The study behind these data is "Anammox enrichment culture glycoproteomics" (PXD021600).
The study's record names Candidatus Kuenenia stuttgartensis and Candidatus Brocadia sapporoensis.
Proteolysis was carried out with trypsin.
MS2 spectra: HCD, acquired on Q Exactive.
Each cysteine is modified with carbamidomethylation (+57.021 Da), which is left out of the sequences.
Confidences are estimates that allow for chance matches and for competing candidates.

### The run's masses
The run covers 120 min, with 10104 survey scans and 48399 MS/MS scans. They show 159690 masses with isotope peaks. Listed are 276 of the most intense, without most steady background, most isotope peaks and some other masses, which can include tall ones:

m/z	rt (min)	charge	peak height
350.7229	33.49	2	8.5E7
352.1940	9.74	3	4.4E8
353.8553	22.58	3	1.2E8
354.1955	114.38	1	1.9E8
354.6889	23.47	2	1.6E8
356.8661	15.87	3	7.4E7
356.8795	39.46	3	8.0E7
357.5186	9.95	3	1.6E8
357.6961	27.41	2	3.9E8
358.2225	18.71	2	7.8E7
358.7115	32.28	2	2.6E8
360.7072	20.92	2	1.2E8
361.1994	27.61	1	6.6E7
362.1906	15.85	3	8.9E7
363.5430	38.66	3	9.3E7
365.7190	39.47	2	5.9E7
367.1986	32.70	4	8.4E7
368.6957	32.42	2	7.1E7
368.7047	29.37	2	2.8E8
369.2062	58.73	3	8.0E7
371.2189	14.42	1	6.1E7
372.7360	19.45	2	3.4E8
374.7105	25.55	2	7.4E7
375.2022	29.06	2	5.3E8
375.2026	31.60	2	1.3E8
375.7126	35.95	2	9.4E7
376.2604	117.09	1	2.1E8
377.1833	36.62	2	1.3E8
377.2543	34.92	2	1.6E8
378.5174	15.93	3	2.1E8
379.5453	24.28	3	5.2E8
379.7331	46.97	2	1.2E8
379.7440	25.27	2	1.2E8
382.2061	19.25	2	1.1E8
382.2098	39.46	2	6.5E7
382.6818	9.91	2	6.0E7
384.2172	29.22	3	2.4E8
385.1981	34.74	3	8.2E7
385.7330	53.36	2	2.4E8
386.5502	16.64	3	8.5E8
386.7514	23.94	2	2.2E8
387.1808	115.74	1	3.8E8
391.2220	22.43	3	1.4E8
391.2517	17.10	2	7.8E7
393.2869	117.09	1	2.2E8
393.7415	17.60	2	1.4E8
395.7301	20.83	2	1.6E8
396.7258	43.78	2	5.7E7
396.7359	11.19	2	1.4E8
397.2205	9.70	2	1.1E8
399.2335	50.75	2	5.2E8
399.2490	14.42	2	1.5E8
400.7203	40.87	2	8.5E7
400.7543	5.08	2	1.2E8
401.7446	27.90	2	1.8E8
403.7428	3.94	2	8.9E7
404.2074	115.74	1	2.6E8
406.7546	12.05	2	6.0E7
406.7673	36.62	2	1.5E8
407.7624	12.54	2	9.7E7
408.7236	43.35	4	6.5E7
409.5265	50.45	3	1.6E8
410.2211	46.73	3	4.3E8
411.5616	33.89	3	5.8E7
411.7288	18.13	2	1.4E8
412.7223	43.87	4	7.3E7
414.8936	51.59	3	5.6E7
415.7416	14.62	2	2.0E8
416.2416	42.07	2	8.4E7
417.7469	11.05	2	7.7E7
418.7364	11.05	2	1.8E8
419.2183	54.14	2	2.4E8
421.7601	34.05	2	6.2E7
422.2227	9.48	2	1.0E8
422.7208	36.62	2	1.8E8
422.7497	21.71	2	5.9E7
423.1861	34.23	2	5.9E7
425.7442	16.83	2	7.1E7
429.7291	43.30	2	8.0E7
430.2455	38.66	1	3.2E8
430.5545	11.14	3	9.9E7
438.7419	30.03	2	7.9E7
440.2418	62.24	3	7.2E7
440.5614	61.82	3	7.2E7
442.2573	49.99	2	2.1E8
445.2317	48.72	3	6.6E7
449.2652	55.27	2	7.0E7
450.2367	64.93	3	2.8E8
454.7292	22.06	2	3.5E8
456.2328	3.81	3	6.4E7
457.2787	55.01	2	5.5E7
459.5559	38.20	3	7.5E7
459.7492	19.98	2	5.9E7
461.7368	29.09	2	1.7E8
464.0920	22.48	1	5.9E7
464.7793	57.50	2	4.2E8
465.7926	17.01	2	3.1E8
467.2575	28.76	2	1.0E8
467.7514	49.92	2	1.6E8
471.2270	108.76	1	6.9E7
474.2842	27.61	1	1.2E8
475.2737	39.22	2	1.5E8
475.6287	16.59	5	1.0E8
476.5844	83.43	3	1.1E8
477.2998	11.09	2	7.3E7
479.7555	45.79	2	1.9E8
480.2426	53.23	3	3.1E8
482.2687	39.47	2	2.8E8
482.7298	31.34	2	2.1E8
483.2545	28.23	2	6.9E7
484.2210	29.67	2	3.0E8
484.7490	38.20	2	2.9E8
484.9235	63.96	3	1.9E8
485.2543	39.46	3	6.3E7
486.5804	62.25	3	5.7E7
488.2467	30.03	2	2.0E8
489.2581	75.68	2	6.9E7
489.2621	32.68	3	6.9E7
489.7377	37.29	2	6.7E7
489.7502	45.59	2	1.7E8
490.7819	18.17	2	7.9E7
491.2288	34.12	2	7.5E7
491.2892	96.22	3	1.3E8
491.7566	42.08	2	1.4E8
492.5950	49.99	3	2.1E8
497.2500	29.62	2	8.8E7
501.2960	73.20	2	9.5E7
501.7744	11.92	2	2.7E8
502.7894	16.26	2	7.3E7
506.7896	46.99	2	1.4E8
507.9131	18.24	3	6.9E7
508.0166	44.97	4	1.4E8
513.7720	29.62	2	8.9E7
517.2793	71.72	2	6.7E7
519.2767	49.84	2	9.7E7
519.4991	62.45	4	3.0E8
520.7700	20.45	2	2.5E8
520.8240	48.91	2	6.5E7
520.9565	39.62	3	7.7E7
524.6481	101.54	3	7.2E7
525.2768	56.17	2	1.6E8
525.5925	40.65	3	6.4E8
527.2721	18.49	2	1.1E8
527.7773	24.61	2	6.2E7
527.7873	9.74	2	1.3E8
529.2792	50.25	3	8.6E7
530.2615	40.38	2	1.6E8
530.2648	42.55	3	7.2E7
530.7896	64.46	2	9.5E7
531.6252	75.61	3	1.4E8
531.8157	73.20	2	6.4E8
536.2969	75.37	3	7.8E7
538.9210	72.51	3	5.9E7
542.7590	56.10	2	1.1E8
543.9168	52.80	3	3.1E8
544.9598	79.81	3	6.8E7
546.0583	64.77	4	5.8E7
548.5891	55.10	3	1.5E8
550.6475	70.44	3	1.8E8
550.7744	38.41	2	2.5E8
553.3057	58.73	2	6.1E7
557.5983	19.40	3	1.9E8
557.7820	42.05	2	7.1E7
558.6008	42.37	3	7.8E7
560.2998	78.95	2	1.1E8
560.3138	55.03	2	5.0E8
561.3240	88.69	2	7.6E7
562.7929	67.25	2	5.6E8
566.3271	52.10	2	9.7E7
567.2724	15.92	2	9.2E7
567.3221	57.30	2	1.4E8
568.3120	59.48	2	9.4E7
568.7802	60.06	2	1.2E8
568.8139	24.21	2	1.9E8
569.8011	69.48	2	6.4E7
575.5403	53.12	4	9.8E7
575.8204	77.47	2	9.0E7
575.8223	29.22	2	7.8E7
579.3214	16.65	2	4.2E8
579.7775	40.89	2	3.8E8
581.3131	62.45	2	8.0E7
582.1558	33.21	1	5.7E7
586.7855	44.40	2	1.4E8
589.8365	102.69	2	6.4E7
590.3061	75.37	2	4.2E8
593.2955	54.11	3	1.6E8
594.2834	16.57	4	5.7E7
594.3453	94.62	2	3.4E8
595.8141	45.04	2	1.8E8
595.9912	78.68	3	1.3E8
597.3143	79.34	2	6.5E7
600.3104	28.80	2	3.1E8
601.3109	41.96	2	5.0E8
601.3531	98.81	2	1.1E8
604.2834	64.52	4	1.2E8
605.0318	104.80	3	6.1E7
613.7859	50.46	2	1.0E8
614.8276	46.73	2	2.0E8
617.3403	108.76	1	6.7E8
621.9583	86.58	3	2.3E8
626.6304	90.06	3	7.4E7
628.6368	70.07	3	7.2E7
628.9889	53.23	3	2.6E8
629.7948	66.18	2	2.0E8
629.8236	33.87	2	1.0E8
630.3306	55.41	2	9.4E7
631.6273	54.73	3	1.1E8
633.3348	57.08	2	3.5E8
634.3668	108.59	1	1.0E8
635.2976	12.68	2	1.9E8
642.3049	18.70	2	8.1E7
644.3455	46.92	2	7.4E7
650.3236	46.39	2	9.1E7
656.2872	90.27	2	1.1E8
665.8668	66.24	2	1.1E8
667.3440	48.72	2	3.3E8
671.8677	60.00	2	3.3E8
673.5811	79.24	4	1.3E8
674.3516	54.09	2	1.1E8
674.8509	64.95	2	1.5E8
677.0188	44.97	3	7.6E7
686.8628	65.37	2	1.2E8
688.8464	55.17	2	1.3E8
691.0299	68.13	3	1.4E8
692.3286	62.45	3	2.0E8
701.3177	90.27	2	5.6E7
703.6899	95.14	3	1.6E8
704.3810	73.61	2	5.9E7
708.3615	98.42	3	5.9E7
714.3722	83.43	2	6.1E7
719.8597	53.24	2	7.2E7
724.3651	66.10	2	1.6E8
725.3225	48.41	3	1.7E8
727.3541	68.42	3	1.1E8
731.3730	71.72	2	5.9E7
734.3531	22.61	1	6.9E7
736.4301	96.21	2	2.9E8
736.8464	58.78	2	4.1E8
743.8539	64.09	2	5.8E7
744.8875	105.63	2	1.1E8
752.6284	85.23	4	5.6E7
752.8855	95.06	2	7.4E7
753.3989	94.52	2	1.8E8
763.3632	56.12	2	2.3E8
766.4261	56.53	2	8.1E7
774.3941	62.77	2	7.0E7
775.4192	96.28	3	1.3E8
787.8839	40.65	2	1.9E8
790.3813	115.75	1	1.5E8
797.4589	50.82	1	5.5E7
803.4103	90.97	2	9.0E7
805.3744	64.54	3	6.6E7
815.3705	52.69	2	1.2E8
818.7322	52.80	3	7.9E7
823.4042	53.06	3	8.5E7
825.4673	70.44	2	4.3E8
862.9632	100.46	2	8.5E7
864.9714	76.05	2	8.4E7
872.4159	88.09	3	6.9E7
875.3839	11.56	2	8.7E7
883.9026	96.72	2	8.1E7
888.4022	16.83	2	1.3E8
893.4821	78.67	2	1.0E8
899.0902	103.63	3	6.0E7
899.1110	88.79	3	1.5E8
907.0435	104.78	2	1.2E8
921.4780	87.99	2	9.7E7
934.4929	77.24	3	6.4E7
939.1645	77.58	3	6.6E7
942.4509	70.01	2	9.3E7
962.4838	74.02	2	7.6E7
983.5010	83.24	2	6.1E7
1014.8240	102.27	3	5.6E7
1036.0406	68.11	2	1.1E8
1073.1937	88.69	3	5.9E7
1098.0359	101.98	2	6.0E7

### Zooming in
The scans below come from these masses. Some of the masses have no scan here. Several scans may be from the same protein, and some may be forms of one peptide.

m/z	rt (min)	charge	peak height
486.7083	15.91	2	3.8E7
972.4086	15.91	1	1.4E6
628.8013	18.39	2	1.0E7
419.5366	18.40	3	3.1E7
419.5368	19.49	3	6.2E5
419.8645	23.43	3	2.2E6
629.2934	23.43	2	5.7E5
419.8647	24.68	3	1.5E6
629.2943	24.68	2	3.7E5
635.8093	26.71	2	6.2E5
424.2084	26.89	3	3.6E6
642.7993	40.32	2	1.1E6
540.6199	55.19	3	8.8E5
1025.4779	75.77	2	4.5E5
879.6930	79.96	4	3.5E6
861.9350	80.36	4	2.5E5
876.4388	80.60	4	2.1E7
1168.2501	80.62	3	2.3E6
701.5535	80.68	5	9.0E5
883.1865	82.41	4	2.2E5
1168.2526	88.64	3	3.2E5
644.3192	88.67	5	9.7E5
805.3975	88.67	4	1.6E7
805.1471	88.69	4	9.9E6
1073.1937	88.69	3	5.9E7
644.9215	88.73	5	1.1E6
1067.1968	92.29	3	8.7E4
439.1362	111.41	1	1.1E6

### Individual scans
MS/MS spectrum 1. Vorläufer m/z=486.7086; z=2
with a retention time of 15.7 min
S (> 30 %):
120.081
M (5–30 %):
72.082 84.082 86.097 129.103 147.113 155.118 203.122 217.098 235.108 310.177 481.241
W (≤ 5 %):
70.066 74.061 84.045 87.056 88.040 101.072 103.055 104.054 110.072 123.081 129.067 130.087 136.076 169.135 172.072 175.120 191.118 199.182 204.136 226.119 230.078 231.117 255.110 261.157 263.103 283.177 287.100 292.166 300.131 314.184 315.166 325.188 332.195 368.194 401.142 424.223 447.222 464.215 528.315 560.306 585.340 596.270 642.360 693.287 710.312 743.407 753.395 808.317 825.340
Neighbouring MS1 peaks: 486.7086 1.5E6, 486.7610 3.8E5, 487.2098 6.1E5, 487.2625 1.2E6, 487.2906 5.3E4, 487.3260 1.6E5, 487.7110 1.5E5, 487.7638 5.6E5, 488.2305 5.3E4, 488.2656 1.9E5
Putative IDs:
  FDNDGNYK | very high
Protein: Hydrazine synthase subunit alpha (kuste2861, Q1Q0T2, Kuenenia stuttgartiensis)
Assigned peaks: 147.113: y1, 310.177: y2, 424.223: y3, 481.241: y4, 596.270: y5, 710.312: y6, 825.340: y7, 263.103: b2, 129.103: y1-H2O, 130.087: y1-NH3, 292.166: y2-H2O, 464.215: y4-NH3, 693.287: y6-NH3, 808.317: y7-NH3, 235.108: a2, 172.072: internal GN, 230.078: internal DN, 287.100: internal NDG, 401.142: internal NDGN, 84.082: immonium K-NH3, 87.056: immonium N, 88.040: immonium D, 120.081: immonium F, 136.076: immonium Y

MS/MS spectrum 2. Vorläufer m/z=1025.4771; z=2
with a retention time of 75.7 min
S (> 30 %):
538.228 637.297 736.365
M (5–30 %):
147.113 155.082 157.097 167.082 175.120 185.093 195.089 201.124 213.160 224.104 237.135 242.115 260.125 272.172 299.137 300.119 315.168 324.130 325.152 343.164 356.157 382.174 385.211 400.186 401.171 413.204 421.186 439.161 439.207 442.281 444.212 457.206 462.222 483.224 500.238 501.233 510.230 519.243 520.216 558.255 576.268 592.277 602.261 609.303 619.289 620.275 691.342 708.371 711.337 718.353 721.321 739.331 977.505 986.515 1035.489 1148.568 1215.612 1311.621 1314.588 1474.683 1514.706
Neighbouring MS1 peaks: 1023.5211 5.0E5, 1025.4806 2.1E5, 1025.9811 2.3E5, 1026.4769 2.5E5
Putative IDs:
  HGEDVVVPSDIYYGGPSGTT | very high
Protein: Hydrazine synthase subunit alpha (kuste2861, Q1Q0T2, Kuenenia stuttgartiensis)
Assigned peaks: 462.222: y5, 519.243: y6, 576.268: y7, 739.331: y8, 1314.588: y13, 195.089: b2, 324.130: b3, 439.161: b4, 538.228: b5, 637.297: b6, 736.365: b7, 1035.489: b10, 1148.568: b11, 1311.621: b12, 1474.683: b13, 260.125: y3-H2O, 444.212: y5-H2O, 501.233: y6-H2O, 558.255: y7-H2O, 721.321: y8-H2O, 520.216: b5-H2O, 619.289: b6-H2O, 718.353: b7-H2O, 510.230: a5, 609.303: a6, 708.371: a7, 155.082: internal GP, 157.097: internal PS-CO, 167.082: internal PS-H2O, 185.093: internal PS, 224.104: internal GPS-H2O, 242.115: internal GPS, 299.137: internal GGPS, 300.119: internal PSD, 343.164: internal PSGT, 401.171: internal GEDV, 413.204: internal PSDI

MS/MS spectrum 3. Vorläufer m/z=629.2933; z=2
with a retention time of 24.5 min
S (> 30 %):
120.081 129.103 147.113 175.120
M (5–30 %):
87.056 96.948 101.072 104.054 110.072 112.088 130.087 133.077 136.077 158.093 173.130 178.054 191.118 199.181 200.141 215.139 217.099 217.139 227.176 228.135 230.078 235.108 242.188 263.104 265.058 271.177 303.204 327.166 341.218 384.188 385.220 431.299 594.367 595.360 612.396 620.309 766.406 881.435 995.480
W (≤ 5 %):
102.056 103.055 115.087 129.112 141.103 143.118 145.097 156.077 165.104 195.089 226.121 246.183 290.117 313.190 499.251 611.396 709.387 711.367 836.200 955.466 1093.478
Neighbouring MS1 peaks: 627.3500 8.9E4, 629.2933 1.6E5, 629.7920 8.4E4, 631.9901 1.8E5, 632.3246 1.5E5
Relative to scan 1, this peptide measures about 285.17 Da heavier. Recurring here: scan 1's b2 and y1. Shifted by that mass: scan 1's y3 to 709.387 (y6 here), y4 to 766.406 (y7 here), y5 to 881.435 (y8 here), y6 to 995.480 (y9 here).
Putative IDs:
  FDNDGN[Deamidated]YKGVK | very high
Protein: Hydrazine synthase subunit alpha (kuste2861, Q1Q0T2, Kuenenia stuttgartiensis)
Assigned peaks: 147.113: y1, 246.183: y2, 303.204: y3, 431.299: y4, 594.367: y5, 709.387: y6, 766.406: y7, 881.435: y8, 995.480: y9, 263.104: b2, 129.103: y1-H2O, 130.087: y1-NH3, 1093.478: b10-H2O, 235.108: a2, 87.056: immonium N, 120.081: immonium F, 136.077: immonium Y

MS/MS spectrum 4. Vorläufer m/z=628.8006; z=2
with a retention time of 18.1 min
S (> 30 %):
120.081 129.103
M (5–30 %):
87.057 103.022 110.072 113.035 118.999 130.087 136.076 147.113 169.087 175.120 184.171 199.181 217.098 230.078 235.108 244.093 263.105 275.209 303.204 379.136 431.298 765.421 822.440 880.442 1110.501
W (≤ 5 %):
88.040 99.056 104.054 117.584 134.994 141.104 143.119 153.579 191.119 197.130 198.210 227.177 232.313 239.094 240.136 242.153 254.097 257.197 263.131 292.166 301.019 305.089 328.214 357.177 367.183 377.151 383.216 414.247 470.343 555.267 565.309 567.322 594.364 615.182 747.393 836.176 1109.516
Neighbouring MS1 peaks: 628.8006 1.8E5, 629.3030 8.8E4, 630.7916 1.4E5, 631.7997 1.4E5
Against scan 3, the neutral mass is about 0.99 Da lighter. Recurring here: scan 3's b2, y1, y3, y4 and y5. Shifted by that mass: scan 3's y7 to 765.421, y8 to 880.442.
Putative IDs:
  FDNDGNYKGVK | very high
Protein: Hydrazine synthase subunit alpha (kuste2861, Q1Q0T2, Kuenenia stuttgartiensis)
Assigned peaks: 147.113: y1, 303.204: y3, 431.298: y4, 594.364: y5, 765.421: y7, 383.216: y7++, 880.442: y8, 1109.516: y10, 555.267: y10++, 263.105: b2, 377.151: b3, 1110.501: b10, 129.103: y1-H2O, 130.087: y1-NH3, 235.108: a2, 87.057: immonium N, 88.040: immonium D, 120.081: immonium F, 136.076: immonium Y

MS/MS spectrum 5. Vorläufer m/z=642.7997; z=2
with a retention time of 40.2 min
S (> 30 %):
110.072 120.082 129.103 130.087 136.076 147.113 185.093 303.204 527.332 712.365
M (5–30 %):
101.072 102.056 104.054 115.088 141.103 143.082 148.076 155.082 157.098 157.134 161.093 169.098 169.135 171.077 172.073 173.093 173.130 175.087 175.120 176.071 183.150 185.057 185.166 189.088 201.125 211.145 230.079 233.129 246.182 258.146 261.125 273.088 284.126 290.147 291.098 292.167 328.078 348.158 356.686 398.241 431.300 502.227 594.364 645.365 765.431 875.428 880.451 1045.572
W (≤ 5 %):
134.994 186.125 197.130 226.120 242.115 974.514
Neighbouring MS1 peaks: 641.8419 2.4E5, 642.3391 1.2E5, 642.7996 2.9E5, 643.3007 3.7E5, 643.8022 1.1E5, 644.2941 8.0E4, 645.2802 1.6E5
Relative to scan 4, this peptide measures about 28.00 Da heavier. Shared peaks include that scan's y1, y3, y4, y5, y7 and y8. Shifted by that mass: scan 4's b2 to 291.098.
Putative IDs:
  [Formyl]-FDNDGNYKGVK | high
Protein: Hydrazine synthase subunit alpha (kuste2861, Q1Q0T2, Kuenenia stuttgartiensis)
Assigned peaks: 147.113: y1, 246.182: y2, 303.204: y3, 431.300: y4, 594.364: y5, 765.431: y7, 880.451: y8, 176.071: b1, 291.098: b2, 129.103: y1-H2O, 130.087: y1-NH3, 273.088: b2-H2O, 148.076: a1, 120.082: immonium F, 136.076: immonium Y

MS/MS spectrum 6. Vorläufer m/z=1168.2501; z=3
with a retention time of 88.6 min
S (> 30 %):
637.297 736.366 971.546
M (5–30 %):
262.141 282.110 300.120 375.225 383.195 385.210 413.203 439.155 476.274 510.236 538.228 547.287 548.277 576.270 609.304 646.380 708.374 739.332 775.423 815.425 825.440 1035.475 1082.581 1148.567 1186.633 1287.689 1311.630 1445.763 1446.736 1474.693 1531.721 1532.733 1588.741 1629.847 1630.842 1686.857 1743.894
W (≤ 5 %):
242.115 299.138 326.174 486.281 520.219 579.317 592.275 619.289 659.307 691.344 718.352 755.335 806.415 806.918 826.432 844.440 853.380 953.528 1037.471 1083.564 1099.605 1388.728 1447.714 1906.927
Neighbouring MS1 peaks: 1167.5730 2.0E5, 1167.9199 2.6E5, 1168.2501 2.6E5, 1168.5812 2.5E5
Putative IDs:
  GVKHGEDVVVPSDIYYGGPSGTTSQPVEGLTLDK via the M+1 peak | high
Protein: Hydrazine synthase subunit alpha (kuste2861, Q1Q0T2, Kuenenia stuttgartiensis)
Assigned peaks: 262.141: y2, 375.225: y3, 476.274: y4, 646.380: y6, 775.423: y7, 971.546: y9, 486.281: y9++, 1099.605: y10, 1186.633: y11, 1287.689: y12, 1388.728: y13, 1445.763: y14, 1629.847: y16, 815.425: y16++, 1686.857: y17, 1743.894: y18, 1906.927: y19, 1447.714: y28++, 953.528: y9-H2O, 1082.581: y10-NH3, 806.415: y16-H2O++, 806.918: y16-NH3++, 708.374: b14-NH3++, 242.115: internal GPS, 282.110: internal PSD-H2O, 299.138: internal GGPS, 300.120: internal PSD, 326.174: internal PVE, 383.195: internal PVEG, 413.203: internal PSDI, 576.270: internal PSDIY, 739.332: internal PSDIYY, 1630.842: y16 M+1

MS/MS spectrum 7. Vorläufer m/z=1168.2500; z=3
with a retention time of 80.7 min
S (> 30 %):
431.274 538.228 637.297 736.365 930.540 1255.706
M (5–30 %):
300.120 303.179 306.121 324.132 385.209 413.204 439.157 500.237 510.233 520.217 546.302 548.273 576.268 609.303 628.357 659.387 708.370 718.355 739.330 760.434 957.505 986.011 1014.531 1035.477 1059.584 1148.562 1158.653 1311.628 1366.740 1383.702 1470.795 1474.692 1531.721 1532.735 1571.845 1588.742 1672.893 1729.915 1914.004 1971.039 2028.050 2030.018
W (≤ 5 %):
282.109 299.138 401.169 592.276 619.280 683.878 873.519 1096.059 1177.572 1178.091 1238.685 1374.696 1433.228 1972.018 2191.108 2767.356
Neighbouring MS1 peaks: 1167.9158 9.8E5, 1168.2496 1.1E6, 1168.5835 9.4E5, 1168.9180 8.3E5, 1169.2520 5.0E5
Putative IDs:
  HGEDVVVPSDIYYGGPSGTTSQPVEGLTLDKQR via the M+1 peak | very high
Protein: Hydrazine synthase subunit alpha (kuste2861, Q1Q0T2, Kuenenia stuttgartiensis)
Assigned peaks: 303.179: y2, 431.274: y3, 546.302: y4, 659.387: y5, 760.434: y6, 873.519: y7, 930.540: y8, 1059.584: y9, 1158.653: y10, 1255.706: y11, 628.357: y11++, 1470.795: y13, 1571.845: y14, 1672.893: y15, 1729.915: y16, 1914.004: y18, 957.505: y18++, 1971.039: y19, 986.011: y19++, 2028.050: y20, 1014.531: y20++, 2191.108: y21, 1096.059: y21++, 1433.228: y27++, 324.132: b3, 439.157: b4, 538.228: b5, 637.297: b6, 736.365: b7, 1035.477: b10, 1148.562: b11, 1311.628: b12, 1474.692: b13, 1531.721: b14, 1588.742: b15, 1238.685: y11-NH3, 1366.740: y12-NH3, 683.878: y12-NH3++, 306.121: b3-H2O, 520.217: b5-H2O, 619.280: b6-H2O, 718.355: b7-H2O, 510.233: a5, 609.303: a6, 708.370: a7, 282.109: internal PSD-H2O, 299.138: internal GGPS, 300.120: internal PSD, 401.169: internal GEDV, 413.204: internal PSDI, 576.268: internal PSDIY, 739.330: internal PSDIYY, 1532.735: b14 M+1

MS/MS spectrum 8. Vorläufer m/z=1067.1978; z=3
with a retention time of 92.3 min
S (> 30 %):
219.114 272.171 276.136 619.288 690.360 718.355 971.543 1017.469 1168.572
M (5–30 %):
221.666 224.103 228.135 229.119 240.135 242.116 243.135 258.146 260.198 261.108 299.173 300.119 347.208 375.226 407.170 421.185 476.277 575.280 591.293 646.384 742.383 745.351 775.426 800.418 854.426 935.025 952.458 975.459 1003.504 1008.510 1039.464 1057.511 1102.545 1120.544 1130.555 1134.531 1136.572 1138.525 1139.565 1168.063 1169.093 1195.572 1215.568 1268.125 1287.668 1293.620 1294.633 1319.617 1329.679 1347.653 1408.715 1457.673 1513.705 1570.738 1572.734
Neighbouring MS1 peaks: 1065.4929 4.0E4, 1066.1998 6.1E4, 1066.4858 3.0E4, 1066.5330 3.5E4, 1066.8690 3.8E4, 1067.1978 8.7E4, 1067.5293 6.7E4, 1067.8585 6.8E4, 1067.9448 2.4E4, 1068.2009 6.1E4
Putative IDs:
  HGED[Dehydrated]VVVPSDIYYGGPSGTTSQPVEGLTLDK | very low
  HGE[Dehydrated]DVVVPSDIYYGGPSGTTSQPVEGLTLDK | very low
Protein: Hydrazine synthase subunit alpha (kuste2861, Q1Q0T2, Kuenenia stuttgartiensis), if the peptide is right
Assigned peaks for the first candidate: 375.226: y3, 476.277: y4, 646.384: y6, 775.426: y7, 971.543: y9, 619.288: b6, 718.355: b7, 1017.469: b10, 1130.555: b11, 1293.620: b12, 1513.705: b14, 1570.738: b15, 591.293: a6, 690.360: a7, 224.103: internal GPS-H2O, 242.116: internal GPS, 300.119: internal PSD, 1294.633: b12 M+1

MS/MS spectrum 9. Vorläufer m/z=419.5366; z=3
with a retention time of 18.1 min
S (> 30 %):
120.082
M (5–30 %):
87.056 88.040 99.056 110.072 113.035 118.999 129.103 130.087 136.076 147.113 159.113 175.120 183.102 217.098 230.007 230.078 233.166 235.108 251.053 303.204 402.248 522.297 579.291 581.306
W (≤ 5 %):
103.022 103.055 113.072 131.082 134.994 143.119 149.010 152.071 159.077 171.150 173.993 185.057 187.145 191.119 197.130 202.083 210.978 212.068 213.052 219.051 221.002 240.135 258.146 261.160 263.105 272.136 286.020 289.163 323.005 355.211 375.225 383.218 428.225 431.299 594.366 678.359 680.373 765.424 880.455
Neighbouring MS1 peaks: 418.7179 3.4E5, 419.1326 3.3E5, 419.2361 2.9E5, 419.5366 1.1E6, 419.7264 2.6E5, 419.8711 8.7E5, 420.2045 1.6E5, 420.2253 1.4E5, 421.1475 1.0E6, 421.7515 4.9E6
Same neutral mass as scan 4, at another charge and at about the same time. Recurring here: that scan's b2, y1, y3, y4, y5, y7, y7++ and y8.
Putative IDs:
  FDNDGNYKGVK | very high
Protein: Hydrazine synthase subunit alpha (kuste2861, Q1Q0T2, Kuenenia stuttgartiensis)
Assigned peaks: 147.113: y1, 303.204: y3, 431.299: y4, 594.366: y5, 765.424: y7, 383.218: y7++, 880.455: y8, 263.105: b2, 129.103: y1-H2O, 130.087: y1-NH3, 235.108: a2, 202.083: internal DN-CO, 230.078: internal DN, 87.056: immonium N, 88.040: immonium D, 120.082: immonium F, 136.076: immonium Y

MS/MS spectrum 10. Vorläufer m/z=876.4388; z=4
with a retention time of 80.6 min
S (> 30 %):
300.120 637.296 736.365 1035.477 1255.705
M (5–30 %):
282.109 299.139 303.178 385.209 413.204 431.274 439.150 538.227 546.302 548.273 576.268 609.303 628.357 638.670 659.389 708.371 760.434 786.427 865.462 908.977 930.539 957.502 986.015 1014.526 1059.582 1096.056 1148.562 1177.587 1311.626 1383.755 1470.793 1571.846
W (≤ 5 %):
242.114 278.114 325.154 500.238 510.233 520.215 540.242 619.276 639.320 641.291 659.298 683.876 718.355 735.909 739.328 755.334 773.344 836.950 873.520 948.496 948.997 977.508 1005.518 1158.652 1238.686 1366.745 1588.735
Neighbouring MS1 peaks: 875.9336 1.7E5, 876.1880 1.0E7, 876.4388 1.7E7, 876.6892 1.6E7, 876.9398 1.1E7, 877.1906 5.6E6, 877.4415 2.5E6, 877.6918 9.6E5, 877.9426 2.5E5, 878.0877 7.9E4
Putative IDs:
  HGEDVVVPSDIYYGGPSGTTSQPVEGLTLDKQR via the M+1 peak | very high
Protein: Hydrazine synthase subunit alpha (kuste2861, Q1Q0T2, Kuenenia stuttgartiensis)
Assigned peaks: 303.178: y2, 431.274: y3, 546.302: y4, 659.389: y5, 760.434: y6, 873.520: y7, 930.539: y8, 1059.582: y9, 1158.652: y10, 1255.705: y11, 628.357: y11++, 1383.755: y12, 1470.793: y13, 1571.846: y14, 786.427: y14++, 836.950: y15++, 865.462: y16++, 908.977: y17++, 957.502: y18++, 638.670: y18+++, 986.015: y19++, 1014.526: y20++, 1096.056: y21++, 1177.587: y22++, 538.227: b5, 637.296: b6, 736.365: b7, 1035.477: b10, 1148.562: b11, 1311.626: b12, 1588.735: b15, 1238.686: y11-NH3, 1366.745: y12-NH3, 683.876: y12-NH3++, 948.496: y18-H2O++, 948.997: y18-NH3++, 977.508: y19-NH3++, 1005.518: y20-H2O++, 520.215: b5-H2O, 718.355: b7-H2O, 510.233: a5, 609.303: a6, 708.371: a7, 242.114: internal GPS, 278.114: internal YGG, 282.109: internal PSD-H2O, 299.139: internal GGPS, 300.120: internal PSD, 413.204: internal PSDI, 576.268: internal PSDIY, 739.328: internal PSDIYY

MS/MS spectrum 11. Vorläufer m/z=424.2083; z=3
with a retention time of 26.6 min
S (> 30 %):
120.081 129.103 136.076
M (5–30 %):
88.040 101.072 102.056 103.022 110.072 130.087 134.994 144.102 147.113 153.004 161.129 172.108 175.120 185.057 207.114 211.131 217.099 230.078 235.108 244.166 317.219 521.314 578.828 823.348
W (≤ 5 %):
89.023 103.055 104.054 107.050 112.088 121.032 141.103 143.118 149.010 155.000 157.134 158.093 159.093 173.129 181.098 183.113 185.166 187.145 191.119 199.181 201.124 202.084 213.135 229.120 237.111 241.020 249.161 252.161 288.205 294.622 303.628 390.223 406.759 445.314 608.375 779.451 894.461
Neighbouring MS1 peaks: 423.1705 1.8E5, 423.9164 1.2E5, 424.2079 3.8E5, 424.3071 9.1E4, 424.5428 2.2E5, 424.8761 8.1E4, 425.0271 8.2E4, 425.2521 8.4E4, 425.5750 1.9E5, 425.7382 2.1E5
Putative IDs:
  FDNDGNYKGVK[Methyl] | very low
  FDNDGNYK[Methyl]GVK | very low
Protein: Hydrazine synthase subunit alpha (kuste2861, Q1Q0T2, Kuenenia stuttgartiensis), if the peptide is right
Assigned peaks for the first candidate: 161.129: y1, 317.219: y3, 445.314: y4, 608.375: y5, 779.451: y7, 390.223: y7++, 894.461: y8, 143.118: y1-H2O, 144.102: y1-NH3, 235.108: a2, 88.040: immonium D, 120.081: immonium F, 136.076: immonium Y

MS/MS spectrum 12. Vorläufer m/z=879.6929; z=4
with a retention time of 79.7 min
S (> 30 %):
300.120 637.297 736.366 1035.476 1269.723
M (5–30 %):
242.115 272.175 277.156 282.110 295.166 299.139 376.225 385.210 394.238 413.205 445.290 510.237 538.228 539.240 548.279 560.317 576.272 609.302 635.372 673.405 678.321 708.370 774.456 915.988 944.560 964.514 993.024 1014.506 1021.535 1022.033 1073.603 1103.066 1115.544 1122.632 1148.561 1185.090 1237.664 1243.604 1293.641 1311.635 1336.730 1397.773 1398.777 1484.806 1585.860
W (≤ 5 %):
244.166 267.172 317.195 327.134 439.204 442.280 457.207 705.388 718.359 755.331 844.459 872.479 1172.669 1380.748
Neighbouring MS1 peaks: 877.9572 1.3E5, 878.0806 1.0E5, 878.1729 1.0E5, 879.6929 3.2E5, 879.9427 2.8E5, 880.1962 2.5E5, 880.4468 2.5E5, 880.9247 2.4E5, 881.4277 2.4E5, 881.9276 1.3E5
Against scan 2, this peptide measures about 1465.80 Da heavier. The peaks in common include scan 2's b5, b6, b7, b10, b11 and b12.
Putative IDs:
  HGEDVVVPSDIYYGGPSGTTSQPVEGLTLDKQR[Methyl] | moderate
  HGEDVVVPSDIYYGGPSGTTSQPVEGLTLDK[Methyl]QR | very low
Protein: Hydrazine synthase subunit alpha (kuste2861, Q1Q0T2, Kuenenia stuttgartiensis)
Assigned peaks for the first candidate: 317.195: y2, 445.290: y3, 560.317: y4, 673.405: y5, 774.456: y6, 944.560: y8, 1073.603: y9, 1172.669: y10, 1269.723: y11, 1397.773: y12, 1484.806: y13, 1585.860: y14, 915.988: y17++, 964.514: y18++, 993.024: y19++, 1021.535: y20++, 1103.066: y21++, 538.228: b5, 637.297: b6, 736.366: b7, 1035.476: b10, 1148.561: b11, 1311.635: b12, 1380.748: y12-NH3, 718.359: b7-H2O, 510.237: a5, 609.302: a6, 708.370: a7, 242.115: internal GPS, 277.156: internal IY, 282.110: internal PSD-H2O, 299.139: internal YY-CO, 300.120: internal PSD, 327.134: internal YY, 413.205: internal PSDI, 576.272: internal PSDIY, 1022.033: y20++ M+1, 1398.777: y12 M+1

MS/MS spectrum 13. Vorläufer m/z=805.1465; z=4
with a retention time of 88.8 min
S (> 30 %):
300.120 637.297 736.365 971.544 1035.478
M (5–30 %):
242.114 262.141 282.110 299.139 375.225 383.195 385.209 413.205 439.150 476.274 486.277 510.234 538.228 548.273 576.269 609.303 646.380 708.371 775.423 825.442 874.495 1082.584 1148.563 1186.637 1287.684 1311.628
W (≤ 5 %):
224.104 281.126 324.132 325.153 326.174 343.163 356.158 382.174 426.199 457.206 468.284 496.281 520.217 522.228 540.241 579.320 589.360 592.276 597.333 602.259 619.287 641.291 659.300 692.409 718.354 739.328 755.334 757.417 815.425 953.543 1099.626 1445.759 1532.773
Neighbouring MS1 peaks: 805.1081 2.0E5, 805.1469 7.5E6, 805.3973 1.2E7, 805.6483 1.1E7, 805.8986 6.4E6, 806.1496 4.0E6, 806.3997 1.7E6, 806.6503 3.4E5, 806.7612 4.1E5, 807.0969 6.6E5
Relative to scan 2, the neutral mass is about 1167.62 Da heavier. Recurring here: scan 2's b3, b5, b6, b7, b10, b11 and b12.
Putative IDs:
  HGEDVVVPSDIYYGGPSGTTSQPVEGLTLDK | very high
Protein: Hydrazine synthase subunit alpha (kuste2861, Q1Q0T2, Kuenenia stuttgartiensis)
Assigned peaks: 262.141: y2, 375.225: y3, 476.274: y4, 589.360: y5, 646.380: y6, 775.423: y7, 874.495: y8, 971.544: y9, 486.277: y9++, 1186.637: y11, 1287.684: y12, 1445.759: y14, 815.425: y16++, 324.132: b3, 538.228: b5, 637.297: b6, 736.365: b7, 1035.478: b10, 1148.563: b11, 1311.628: b12, 757.417: y7-H2O, 953.543: y9-H2O, 1082.584: y10-NH3, 520.217: b5-H2O, 619.287: b6-H2O, 718.354: b7-H2O, 510.234: a5, 609.303: a6, 708.371: a7, 224.104: internal GPS-H2O, 242.114: internal GPS, 282.110: internal PSD-H2O, 299.139: internal GGPS, 300.120: internal PSD, 326.174: internal PVE, 343.163: internal PSGT, 383.195: internal PVEG, 413.205: internal PSDI, 496.281: internal PVEGL, 576.269: internal PSDIY, 739.328: internal PSDIYY

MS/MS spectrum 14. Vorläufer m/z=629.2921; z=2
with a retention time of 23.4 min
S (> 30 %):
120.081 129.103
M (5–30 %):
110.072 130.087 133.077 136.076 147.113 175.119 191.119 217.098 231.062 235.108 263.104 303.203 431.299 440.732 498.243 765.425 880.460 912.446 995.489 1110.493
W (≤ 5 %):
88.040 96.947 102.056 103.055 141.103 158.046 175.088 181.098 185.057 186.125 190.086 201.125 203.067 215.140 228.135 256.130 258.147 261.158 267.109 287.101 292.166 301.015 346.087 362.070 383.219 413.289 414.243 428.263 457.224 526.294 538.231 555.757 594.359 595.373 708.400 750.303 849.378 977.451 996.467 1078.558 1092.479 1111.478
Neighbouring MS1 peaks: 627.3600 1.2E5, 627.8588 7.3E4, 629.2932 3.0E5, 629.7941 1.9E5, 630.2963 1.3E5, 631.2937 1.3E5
Same precursor as scan 3. A modification may sit on another residue here, which would move the fragments between the two sites. Recurring here: that scan's b2, y1, y3, y4, y5 and y9.
Putative IDs:
  FDN[Deamidated]DGNYKGVK | very high
Protein: Hydrazine synthase subunit alpha (kuste2861, Q1Q0T2, Kuenenia stuttgartiensis)
Assigned peaks: 147.113: y1, 303.203: y3, 431.299: y4, 594.359: y5, 708.400: y6, 765.425: y7, 383.219: y7++, 880.460: y8, 440.732: y8++, 995.489: y9, 498.243: y9++, 1110.493: y10, 555.757: y10++, 263.104: b2, 1111.478: b10, 129.103: y1-H2O, 130.087: y1-NH3, 413.289: y4-H2O, 977.451: y9-H2O, 1092.479: y10-H2O, 235.108: a2, 186.125: internal KG, 203.067: internal DN[Deamidated]-CO, 231.062: internal DN[Deamidated], 287.101: internal DGN, 292.166: internal YK, 346.087: internal DN[Deamidated]D, 88.040: immonium D, 120.081: immonium F, 136.076: immonium Y

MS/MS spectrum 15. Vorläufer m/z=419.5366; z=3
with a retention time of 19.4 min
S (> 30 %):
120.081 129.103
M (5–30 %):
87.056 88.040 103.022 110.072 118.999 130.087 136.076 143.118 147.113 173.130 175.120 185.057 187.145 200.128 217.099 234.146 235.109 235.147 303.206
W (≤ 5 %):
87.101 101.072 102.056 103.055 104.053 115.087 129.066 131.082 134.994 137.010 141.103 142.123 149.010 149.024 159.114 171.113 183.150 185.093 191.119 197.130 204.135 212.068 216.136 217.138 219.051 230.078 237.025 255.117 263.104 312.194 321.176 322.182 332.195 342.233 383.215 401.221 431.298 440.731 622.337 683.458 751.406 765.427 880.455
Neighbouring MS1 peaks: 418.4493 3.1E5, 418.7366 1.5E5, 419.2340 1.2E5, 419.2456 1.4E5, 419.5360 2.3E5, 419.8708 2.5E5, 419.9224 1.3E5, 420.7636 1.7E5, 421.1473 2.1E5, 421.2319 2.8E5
Same precursor as scan 9. Shared peaks include that scan's b2, y1, y3, y4, y7, y7++ and y8.
Putative IDs:
  FDNDGNYKGVK | very high
Protein: Hydrazine synthase subunit alpha (kuste2861, Q1Q0T2, Kuenenia stuttgartiensis)
Assigned peaks: 147.113: y1, 303.206: y3, 431.298: y4, 765.427: y7, 383.215: y7++, 880.455: y8, 440.731: y8++, 263.104: b2, 129.103: y1-H2O, 130.087: y1-NH3, 235.109: a2, 230.078: internal DN, 87.056: immonium N, 88.040: immonium D, 120.081: immonium F, 136.076: immonium Y

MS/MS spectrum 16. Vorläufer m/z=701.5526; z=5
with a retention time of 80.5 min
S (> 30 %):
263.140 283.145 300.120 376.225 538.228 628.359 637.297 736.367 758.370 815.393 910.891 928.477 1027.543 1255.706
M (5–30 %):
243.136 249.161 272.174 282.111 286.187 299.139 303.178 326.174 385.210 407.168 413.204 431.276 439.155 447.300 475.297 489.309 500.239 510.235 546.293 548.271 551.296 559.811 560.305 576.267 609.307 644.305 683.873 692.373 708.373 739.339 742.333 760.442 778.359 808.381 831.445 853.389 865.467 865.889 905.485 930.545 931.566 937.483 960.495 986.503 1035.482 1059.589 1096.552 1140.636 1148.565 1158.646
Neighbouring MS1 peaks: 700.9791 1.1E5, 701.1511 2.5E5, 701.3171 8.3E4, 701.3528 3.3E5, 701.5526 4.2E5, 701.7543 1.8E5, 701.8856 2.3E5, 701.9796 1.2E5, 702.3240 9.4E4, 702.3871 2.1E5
Putative IDs:
  HGEDVVVPSDIYYGGPSGTTSQPVEGLTLDKQR via the M+2 peak | high
Protein: Hydrazine synthase subunit alpha (kuste2861, Q1Q0T2, Kuenenia stuttgartiensis)
Assigned peaks: 303.178: y2, 431.276: y3, 546.293: y4, 760.442: y6, 930.545: y8, 1059.589: y9, 1158.646: y10, 1255.706: y11, 628.359: y11++, 865.467: y16++, 439.155: b4, 538.228: b5, 637.297: b6, 736.367: b7, 1035.482: b10, 1148.565: b11, 1140.636: y10-H2O, 683.873: y12-NH3++, 510.235: a5, 609.307: a6, 708.373: a7, 282.111: internal PSD-H2O, 299.139: internal GGPS, 300.120: internal PSD, 326.174: internal PVE, 413.204: internal PSDI, 576.267: internal PSDIY, 739.339: internal PSDIYY

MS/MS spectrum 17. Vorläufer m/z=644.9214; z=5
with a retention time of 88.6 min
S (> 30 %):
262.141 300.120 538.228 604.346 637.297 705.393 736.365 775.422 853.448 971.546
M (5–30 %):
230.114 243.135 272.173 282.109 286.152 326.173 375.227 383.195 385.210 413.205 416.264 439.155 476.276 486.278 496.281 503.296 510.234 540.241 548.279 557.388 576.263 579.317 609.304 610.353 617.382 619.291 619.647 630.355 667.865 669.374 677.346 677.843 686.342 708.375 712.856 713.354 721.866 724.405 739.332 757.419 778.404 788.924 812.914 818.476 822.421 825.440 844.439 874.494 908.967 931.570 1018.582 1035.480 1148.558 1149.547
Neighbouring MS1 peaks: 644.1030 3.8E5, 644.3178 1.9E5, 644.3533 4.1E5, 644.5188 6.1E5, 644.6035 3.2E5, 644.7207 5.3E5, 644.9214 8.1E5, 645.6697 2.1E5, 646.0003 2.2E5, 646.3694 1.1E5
Putative IDs:
  HGEDVVVPSDIYYGGPSGTTSQPVEGLTLDK via the M+3 peak | high
Protein: Hydrazine synthase subunit alpha (kuste2861, Q1Q0T2, Kuenenia stuttgartiensis)
Assigned peaks: 262.141: y2, 375.227: y3, 476.276: y4, 775.422: y7, 874.494: y8, 971.546: y9, 486.278: y9++, 439.155: b4, 538.228: b5, 637.297: b6, 736.365: b7, 1035.480: b10, 1148.558: b11, 757.419: y7-H2O, 619.291: b6-H2O, 510.234: a5, 609.304: a6, 708.375: a7, 282.109: internal PSD-H2O, 300.120: internal PSD, 326.173: internal PVE, 383.195: internal PVEG, 413.205: internal PSDI, 496.281: internal PVEGL, 739.332: internal PSDIYY

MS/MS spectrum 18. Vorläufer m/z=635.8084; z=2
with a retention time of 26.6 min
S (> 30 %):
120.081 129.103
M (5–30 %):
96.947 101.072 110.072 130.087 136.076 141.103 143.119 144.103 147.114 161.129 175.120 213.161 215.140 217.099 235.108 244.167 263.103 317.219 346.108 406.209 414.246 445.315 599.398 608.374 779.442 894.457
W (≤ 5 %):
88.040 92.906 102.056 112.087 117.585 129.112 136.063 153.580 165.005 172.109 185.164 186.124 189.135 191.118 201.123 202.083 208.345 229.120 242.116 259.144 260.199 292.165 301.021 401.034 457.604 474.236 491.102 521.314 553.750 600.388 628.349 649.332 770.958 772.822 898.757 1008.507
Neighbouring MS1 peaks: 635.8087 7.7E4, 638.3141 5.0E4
Putative IDs: no peptide assigned

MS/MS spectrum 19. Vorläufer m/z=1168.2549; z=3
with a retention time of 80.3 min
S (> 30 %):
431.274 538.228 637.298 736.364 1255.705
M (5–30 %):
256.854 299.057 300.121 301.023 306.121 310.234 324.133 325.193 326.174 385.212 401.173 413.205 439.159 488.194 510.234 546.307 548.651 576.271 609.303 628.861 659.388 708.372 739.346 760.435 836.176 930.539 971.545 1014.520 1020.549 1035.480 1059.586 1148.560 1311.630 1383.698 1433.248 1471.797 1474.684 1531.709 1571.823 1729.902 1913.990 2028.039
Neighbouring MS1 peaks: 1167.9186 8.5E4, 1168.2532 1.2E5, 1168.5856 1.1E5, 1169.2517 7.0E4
Putative IDs:
  HGEDVVVPSDIYYGGPSGTTSQPVEGLTLDKQR via the M+1 peak | very high
Protein: Hydrazine synthase subunit alpha (kuste2861, Q1Q0T2, Kuenenia stuttgartiensis)
Assigned peaks: 431.274: y3, 546.307: y4, 659.388: y5, 760.435: y6, 930.539: y8, 1059.586: y9, 1255.705: y11, 1571.823: y14, 1729.902: y16, 1913.990: y18, 2028.039: y20, 1014.520: y20++, 1383.698: y26++, 324.133: b3, 439.159: b4, 538.228: b5, 637.298: b6, 736.364: b7, 1035.480: b10, 1148.560: b11, 1311.630: b12, 1474.684: b13, 1531.709: b14, 306.121: b3-H2O, 510.234: a5, 609.303: a6, 708.372: a7, 300.121: internal PSD, 326.174: internal PVE, 413.205: internal PSDI, 576.271: internal PSDIY

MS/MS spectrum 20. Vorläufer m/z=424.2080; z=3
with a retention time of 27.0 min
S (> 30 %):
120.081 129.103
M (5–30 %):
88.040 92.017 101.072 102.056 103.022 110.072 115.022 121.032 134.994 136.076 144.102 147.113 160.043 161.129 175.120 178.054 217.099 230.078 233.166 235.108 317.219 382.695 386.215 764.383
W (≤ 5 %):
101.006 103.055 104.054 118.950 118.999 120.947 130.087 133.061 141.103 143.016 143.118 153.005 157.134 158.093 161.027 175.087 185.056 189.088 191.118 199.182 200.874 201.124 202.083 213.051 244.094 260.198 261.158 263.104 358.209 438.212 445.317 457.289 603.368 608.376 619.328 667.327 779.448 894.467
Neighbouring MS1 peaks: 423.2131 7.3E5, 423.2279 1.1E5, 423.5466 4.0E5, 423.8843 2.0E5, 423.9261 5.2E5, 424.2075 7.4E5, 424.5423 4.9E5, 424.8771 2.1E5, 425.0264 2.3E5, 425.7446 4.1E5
Putative IDs: not identified

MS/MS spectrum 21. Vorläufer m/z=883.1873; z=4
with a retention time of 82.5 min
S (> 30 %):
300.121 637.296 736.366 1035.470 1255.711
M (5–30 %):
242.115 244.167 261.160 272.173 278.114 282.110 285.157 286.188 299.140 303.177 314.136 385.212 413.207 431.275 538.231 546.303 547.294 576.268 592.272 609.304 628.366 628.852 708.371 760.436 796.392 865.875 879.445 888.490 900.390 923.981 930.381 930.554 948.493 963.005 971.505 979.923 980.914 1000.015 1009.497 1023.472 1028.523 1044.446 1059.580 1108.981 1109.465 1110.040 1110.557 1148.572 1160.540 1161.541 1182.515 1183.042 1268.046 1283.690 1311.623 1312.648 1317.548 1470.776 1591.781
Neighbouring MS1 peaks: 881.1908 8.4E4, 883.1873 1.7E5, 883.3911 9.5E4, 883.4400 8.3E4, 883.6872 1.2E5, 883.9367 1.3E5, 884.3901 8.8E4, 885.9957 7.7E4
Putative IDs:
  HGEDVVVPSDIYYGGPSGT[Formyl]TSQPVEGLTLDKQR | very low
  HGEDVVVPSDIYYGGPSGTT[Formyl]SQPVEGLTLDKQR | very low
  HGEDVVVPSDIYYGGPS[Formyl]GTTSQPVEGLTLDKQR | very low
  HGEDVVVPSDIYYGGPSGTTS[Formyl]QPVEGLTLDKQR | very low
Protein: Hydrazine synthase subunit alpha (kuste2861, Q1Q0T2, Kuenenia stuttgartiensis)
Assigned peaks for the first candidate: 303.177: y2, 431.275: y3, 546.303: y4, 760.436: y6, 930.554: y8, 1059.580: y9, 1255.711: y11, 628.366: y11++, 1470.776: y13, 879.445: y16++, 971.505: y18++, 1000.015: y19++, 1028.523: y20++, 1110.040: y21++, 538.231: b5, 637.296: b6, 736.366: b7, 1035.470: b10, 1148.572: b11, 1311.623: b12, 979.923: b19++, 609.304: a6, 708.371: a7, 242.115: internal GPS, 278.114: internal YGG, 282.110: internal PSD-H2O, 300.121: internal PSD, 413.207: internal PSDI, 576.268: internal PSDIY

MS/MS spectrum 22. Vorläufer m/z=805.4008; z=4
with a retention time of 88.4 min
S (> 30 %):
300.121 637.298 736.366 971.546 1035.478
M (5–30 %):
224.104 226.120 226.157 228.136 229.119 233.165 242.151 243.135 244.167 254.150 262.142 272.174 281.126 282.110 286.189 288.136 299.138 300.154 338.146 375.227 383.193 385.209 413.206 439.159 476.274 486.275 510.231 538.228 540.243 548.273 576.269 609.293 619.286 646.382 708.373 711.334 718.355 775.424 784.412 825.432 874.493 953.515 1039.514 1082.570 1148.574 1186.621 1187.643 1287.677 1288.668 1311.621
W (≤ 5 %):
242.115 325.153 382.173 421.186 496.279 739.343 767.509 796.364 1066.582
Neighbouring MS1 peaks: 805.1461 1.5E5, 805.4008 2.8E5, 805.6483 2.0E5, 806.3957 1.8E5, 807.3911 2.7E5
Putative IDs:
  HGEDVVVPSDIYYGGPSGTTSQPVEGLTLDK via the M+1 peak | very high
Protein: Hydrazine synthase subunit alpha (kuste2861, Q1Q0T2, Kuenenia stuttgartiensis)
Assigned peaks: 262.142: y2, 375.227: y3, 476.274: y4, 646.382: y6, 775.424: y7, 874.493: y8, 971.546: y9, 486.275: y9++, 1287.677: y12, 439.159: b4, 538.228: b5, 637.298: b6, 736.366: b7, 1035.478: b10, 1148.574: b11, 1311.621: b12, 1082.570: y10-NH3, 619.286: b6-H2O, 718.355: b7-H2O, 510.231: a5, 708.373: a7, 224.104: internal GPS-H2O, 226.120: internal QP, 229.119: internal DI, 242.115: internal GPS, 282.110: internal PSD-H2O, 299.138: internal GGPS, 300.121: internal PSD, 383.193: internal PVEG, 413.206: internal PSDI, 496.279: internal PVEGL, 576.269: internal PSDIY

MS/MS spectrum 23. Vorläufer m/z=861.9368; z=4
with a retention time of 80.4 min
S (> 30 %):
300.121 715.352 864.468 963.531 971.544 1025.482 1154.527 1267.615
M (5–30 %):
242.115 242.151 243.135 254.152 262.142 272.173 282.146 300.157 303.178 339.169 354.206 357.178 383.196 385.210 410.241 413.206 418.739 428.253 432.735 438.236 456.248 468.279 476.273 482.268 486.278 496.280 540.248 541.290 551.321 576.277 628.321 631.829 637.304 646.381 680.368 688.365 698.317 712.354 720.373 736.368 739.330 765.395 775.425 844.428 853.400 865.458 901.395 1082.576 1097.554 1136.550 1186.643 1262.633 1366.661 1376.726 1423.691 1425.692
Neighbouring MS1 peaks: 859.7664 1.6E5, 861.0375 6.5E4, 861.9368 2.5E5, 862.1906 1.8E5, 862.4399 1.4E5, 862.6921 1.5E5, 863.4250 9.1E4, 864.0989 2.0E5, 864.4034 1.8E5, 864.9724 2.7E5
Against scan 13, this peptide measures about 227.16 Da heavier. Recurring here: that scan's y2, y4, y6, y7, y9, y9++ and y11. Shifted by that mass: that scan's b5 to 765.395 (b7 here), b6 to 864.468 (b8 here), b7 to 963.531 (b9 here), b10 to 1262.633 (b12 here).
Putative IDs:
  VKHGEDVVVPSDIYYGGPSGTTSQPVEGLTLDK | high
Protein: Hydrazine synthase subunit alpha (kuste2861, Q1Q0T2, Kuenenia stuttgartiensis)
Assigned peaks: 262.142: y2, 476.273: y4, 646.381: y6, 775.425: y7, 971.544: y9, 486.278: y9++, 1186.643: y11, 765.395: b7, 383.196: b7++, 864.468: b8, 432.735: b8++, 963.531: b9, 482.268: b9++, 354.206: b10+++, 1262.633: b12, 631.829: b12++, 688.365: b13++, 1082.576: y10-NH3, 541.290: y10-H2O++, 242.115: internal GPS, 282.146: internal EGL-H2O, 300.121: internal PSD, 300.157: internal EGL, 413.206: internal PSDI, 496.280: internal PVEGL, 739.330: internal PSDIYY

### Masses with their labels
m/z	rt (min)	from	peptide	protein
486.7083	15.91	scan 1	FDNDGNYK	kuste2861
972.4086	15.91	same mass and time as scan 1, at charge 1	FDNDGNYK	kuste2861
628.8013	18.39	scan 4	FDNDGNYKGVK	kuste2861
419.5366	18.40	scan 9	FDNDGNYKGVK	kuste2861
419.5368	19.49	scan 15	FDNDGNYKGVK	kuste2861
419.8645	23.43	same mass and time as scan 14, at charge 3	FDN[Deamidated]DGNYKGVK	kuste2861
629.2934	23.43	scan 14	FDN[Deamidated]DGNYKGVK	kuste2861
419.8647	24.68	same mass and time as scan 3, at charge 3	FDNDGN[Deamidated]YKGVK	kuste2861
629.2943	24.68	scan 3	FDNDGN[Deamidated]YKGVK	kuste2861
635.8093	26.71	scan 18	unassigned	-
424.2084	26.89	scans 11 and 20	FDNDGNYKGVK[Methyl] (only a guess)	kuste2861, if the peptide is right
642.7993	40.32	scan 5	[Formyl]-FDNDGNYKGVK	kuste2861
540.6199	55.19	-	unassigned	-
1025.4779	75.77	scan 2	HGEDVVVPSDIYYGGPSGTT	kuste2861
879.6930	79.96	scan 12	HGEDVVVPSDIYYGGPSGTTSQPVEGLTLDKQR[Methyl] (site uncertain)	kuste2861
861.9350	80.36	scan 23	VKHGEDVVVPSDIYYGGPSGTTSQPVEGLTLDK	kuste2861
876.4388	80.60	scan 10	HGEDVVVPSDIYYGGPSGTTSQPVEGLTLDKQR via the M+1 peak	kuste2861
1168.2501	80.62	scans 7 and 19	HGEDVVVPSDIYYGGPSGTTSQPVEGLTLDKQR via the M+1 peak	kuste2861
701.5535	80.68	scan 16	HGEDVVVPSDIYYGGPSGTTSQPVEGLTLDKQR via the M+2 peak	kuste2861
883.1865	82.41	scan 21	HGEDVVVPSDIYYGGPSGT[Formyl]TSQPVEGLTLDKQR (site uncertain)	kuste2861
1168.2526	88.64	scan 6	GVKHGEDVVVPSDIYYGGPSGTTSQPVEGLTLDK via the M+1 peak	kuste2861
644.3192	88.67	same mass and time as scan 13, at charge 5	HGEDVVVPSDIYYGGPSGTTSQPVEGLTLDK	kuste2861
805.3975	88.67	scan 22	HGEDVVVPSDIYYGGPSGTTSQPVEGLTLDK via the M+1 peak	kuste2861
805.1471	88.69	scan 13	HGEDVVVPSDIYYGGPSGTTSQPVEGLTLDK	kuste2861
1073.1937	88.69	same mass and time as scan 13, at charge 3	HGEDVVVPSDIYYGGPSGTTSQPVEGLTLDK	kuste2861
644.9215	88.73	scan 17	HGEDVVVPSDIYYGGPSGTTSQPVEGLTLDK via the M+3 peak	kuste2861
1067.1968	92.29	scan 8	HGED[Dehydrated]VVVPSDIYYGGPSGTTSQPVEGLTLDK (only a guess)	kuste2861, if the peptide is right
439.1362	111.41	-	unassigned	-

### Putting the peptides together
- Scans 1, 2, 3, 4, 5, 6, 7, 9, 10, 12, 13, 14, 15, 16, 17, 19, 21, 22 and 23: 7 peptides of Hydrazine synthase subunit alpha (kuste2861, Q1Q0T2, Kuenenia stuttgartiensis). These scans cover residues 626-669 of its 809 residues. Scans 8 and 11 may belong here too.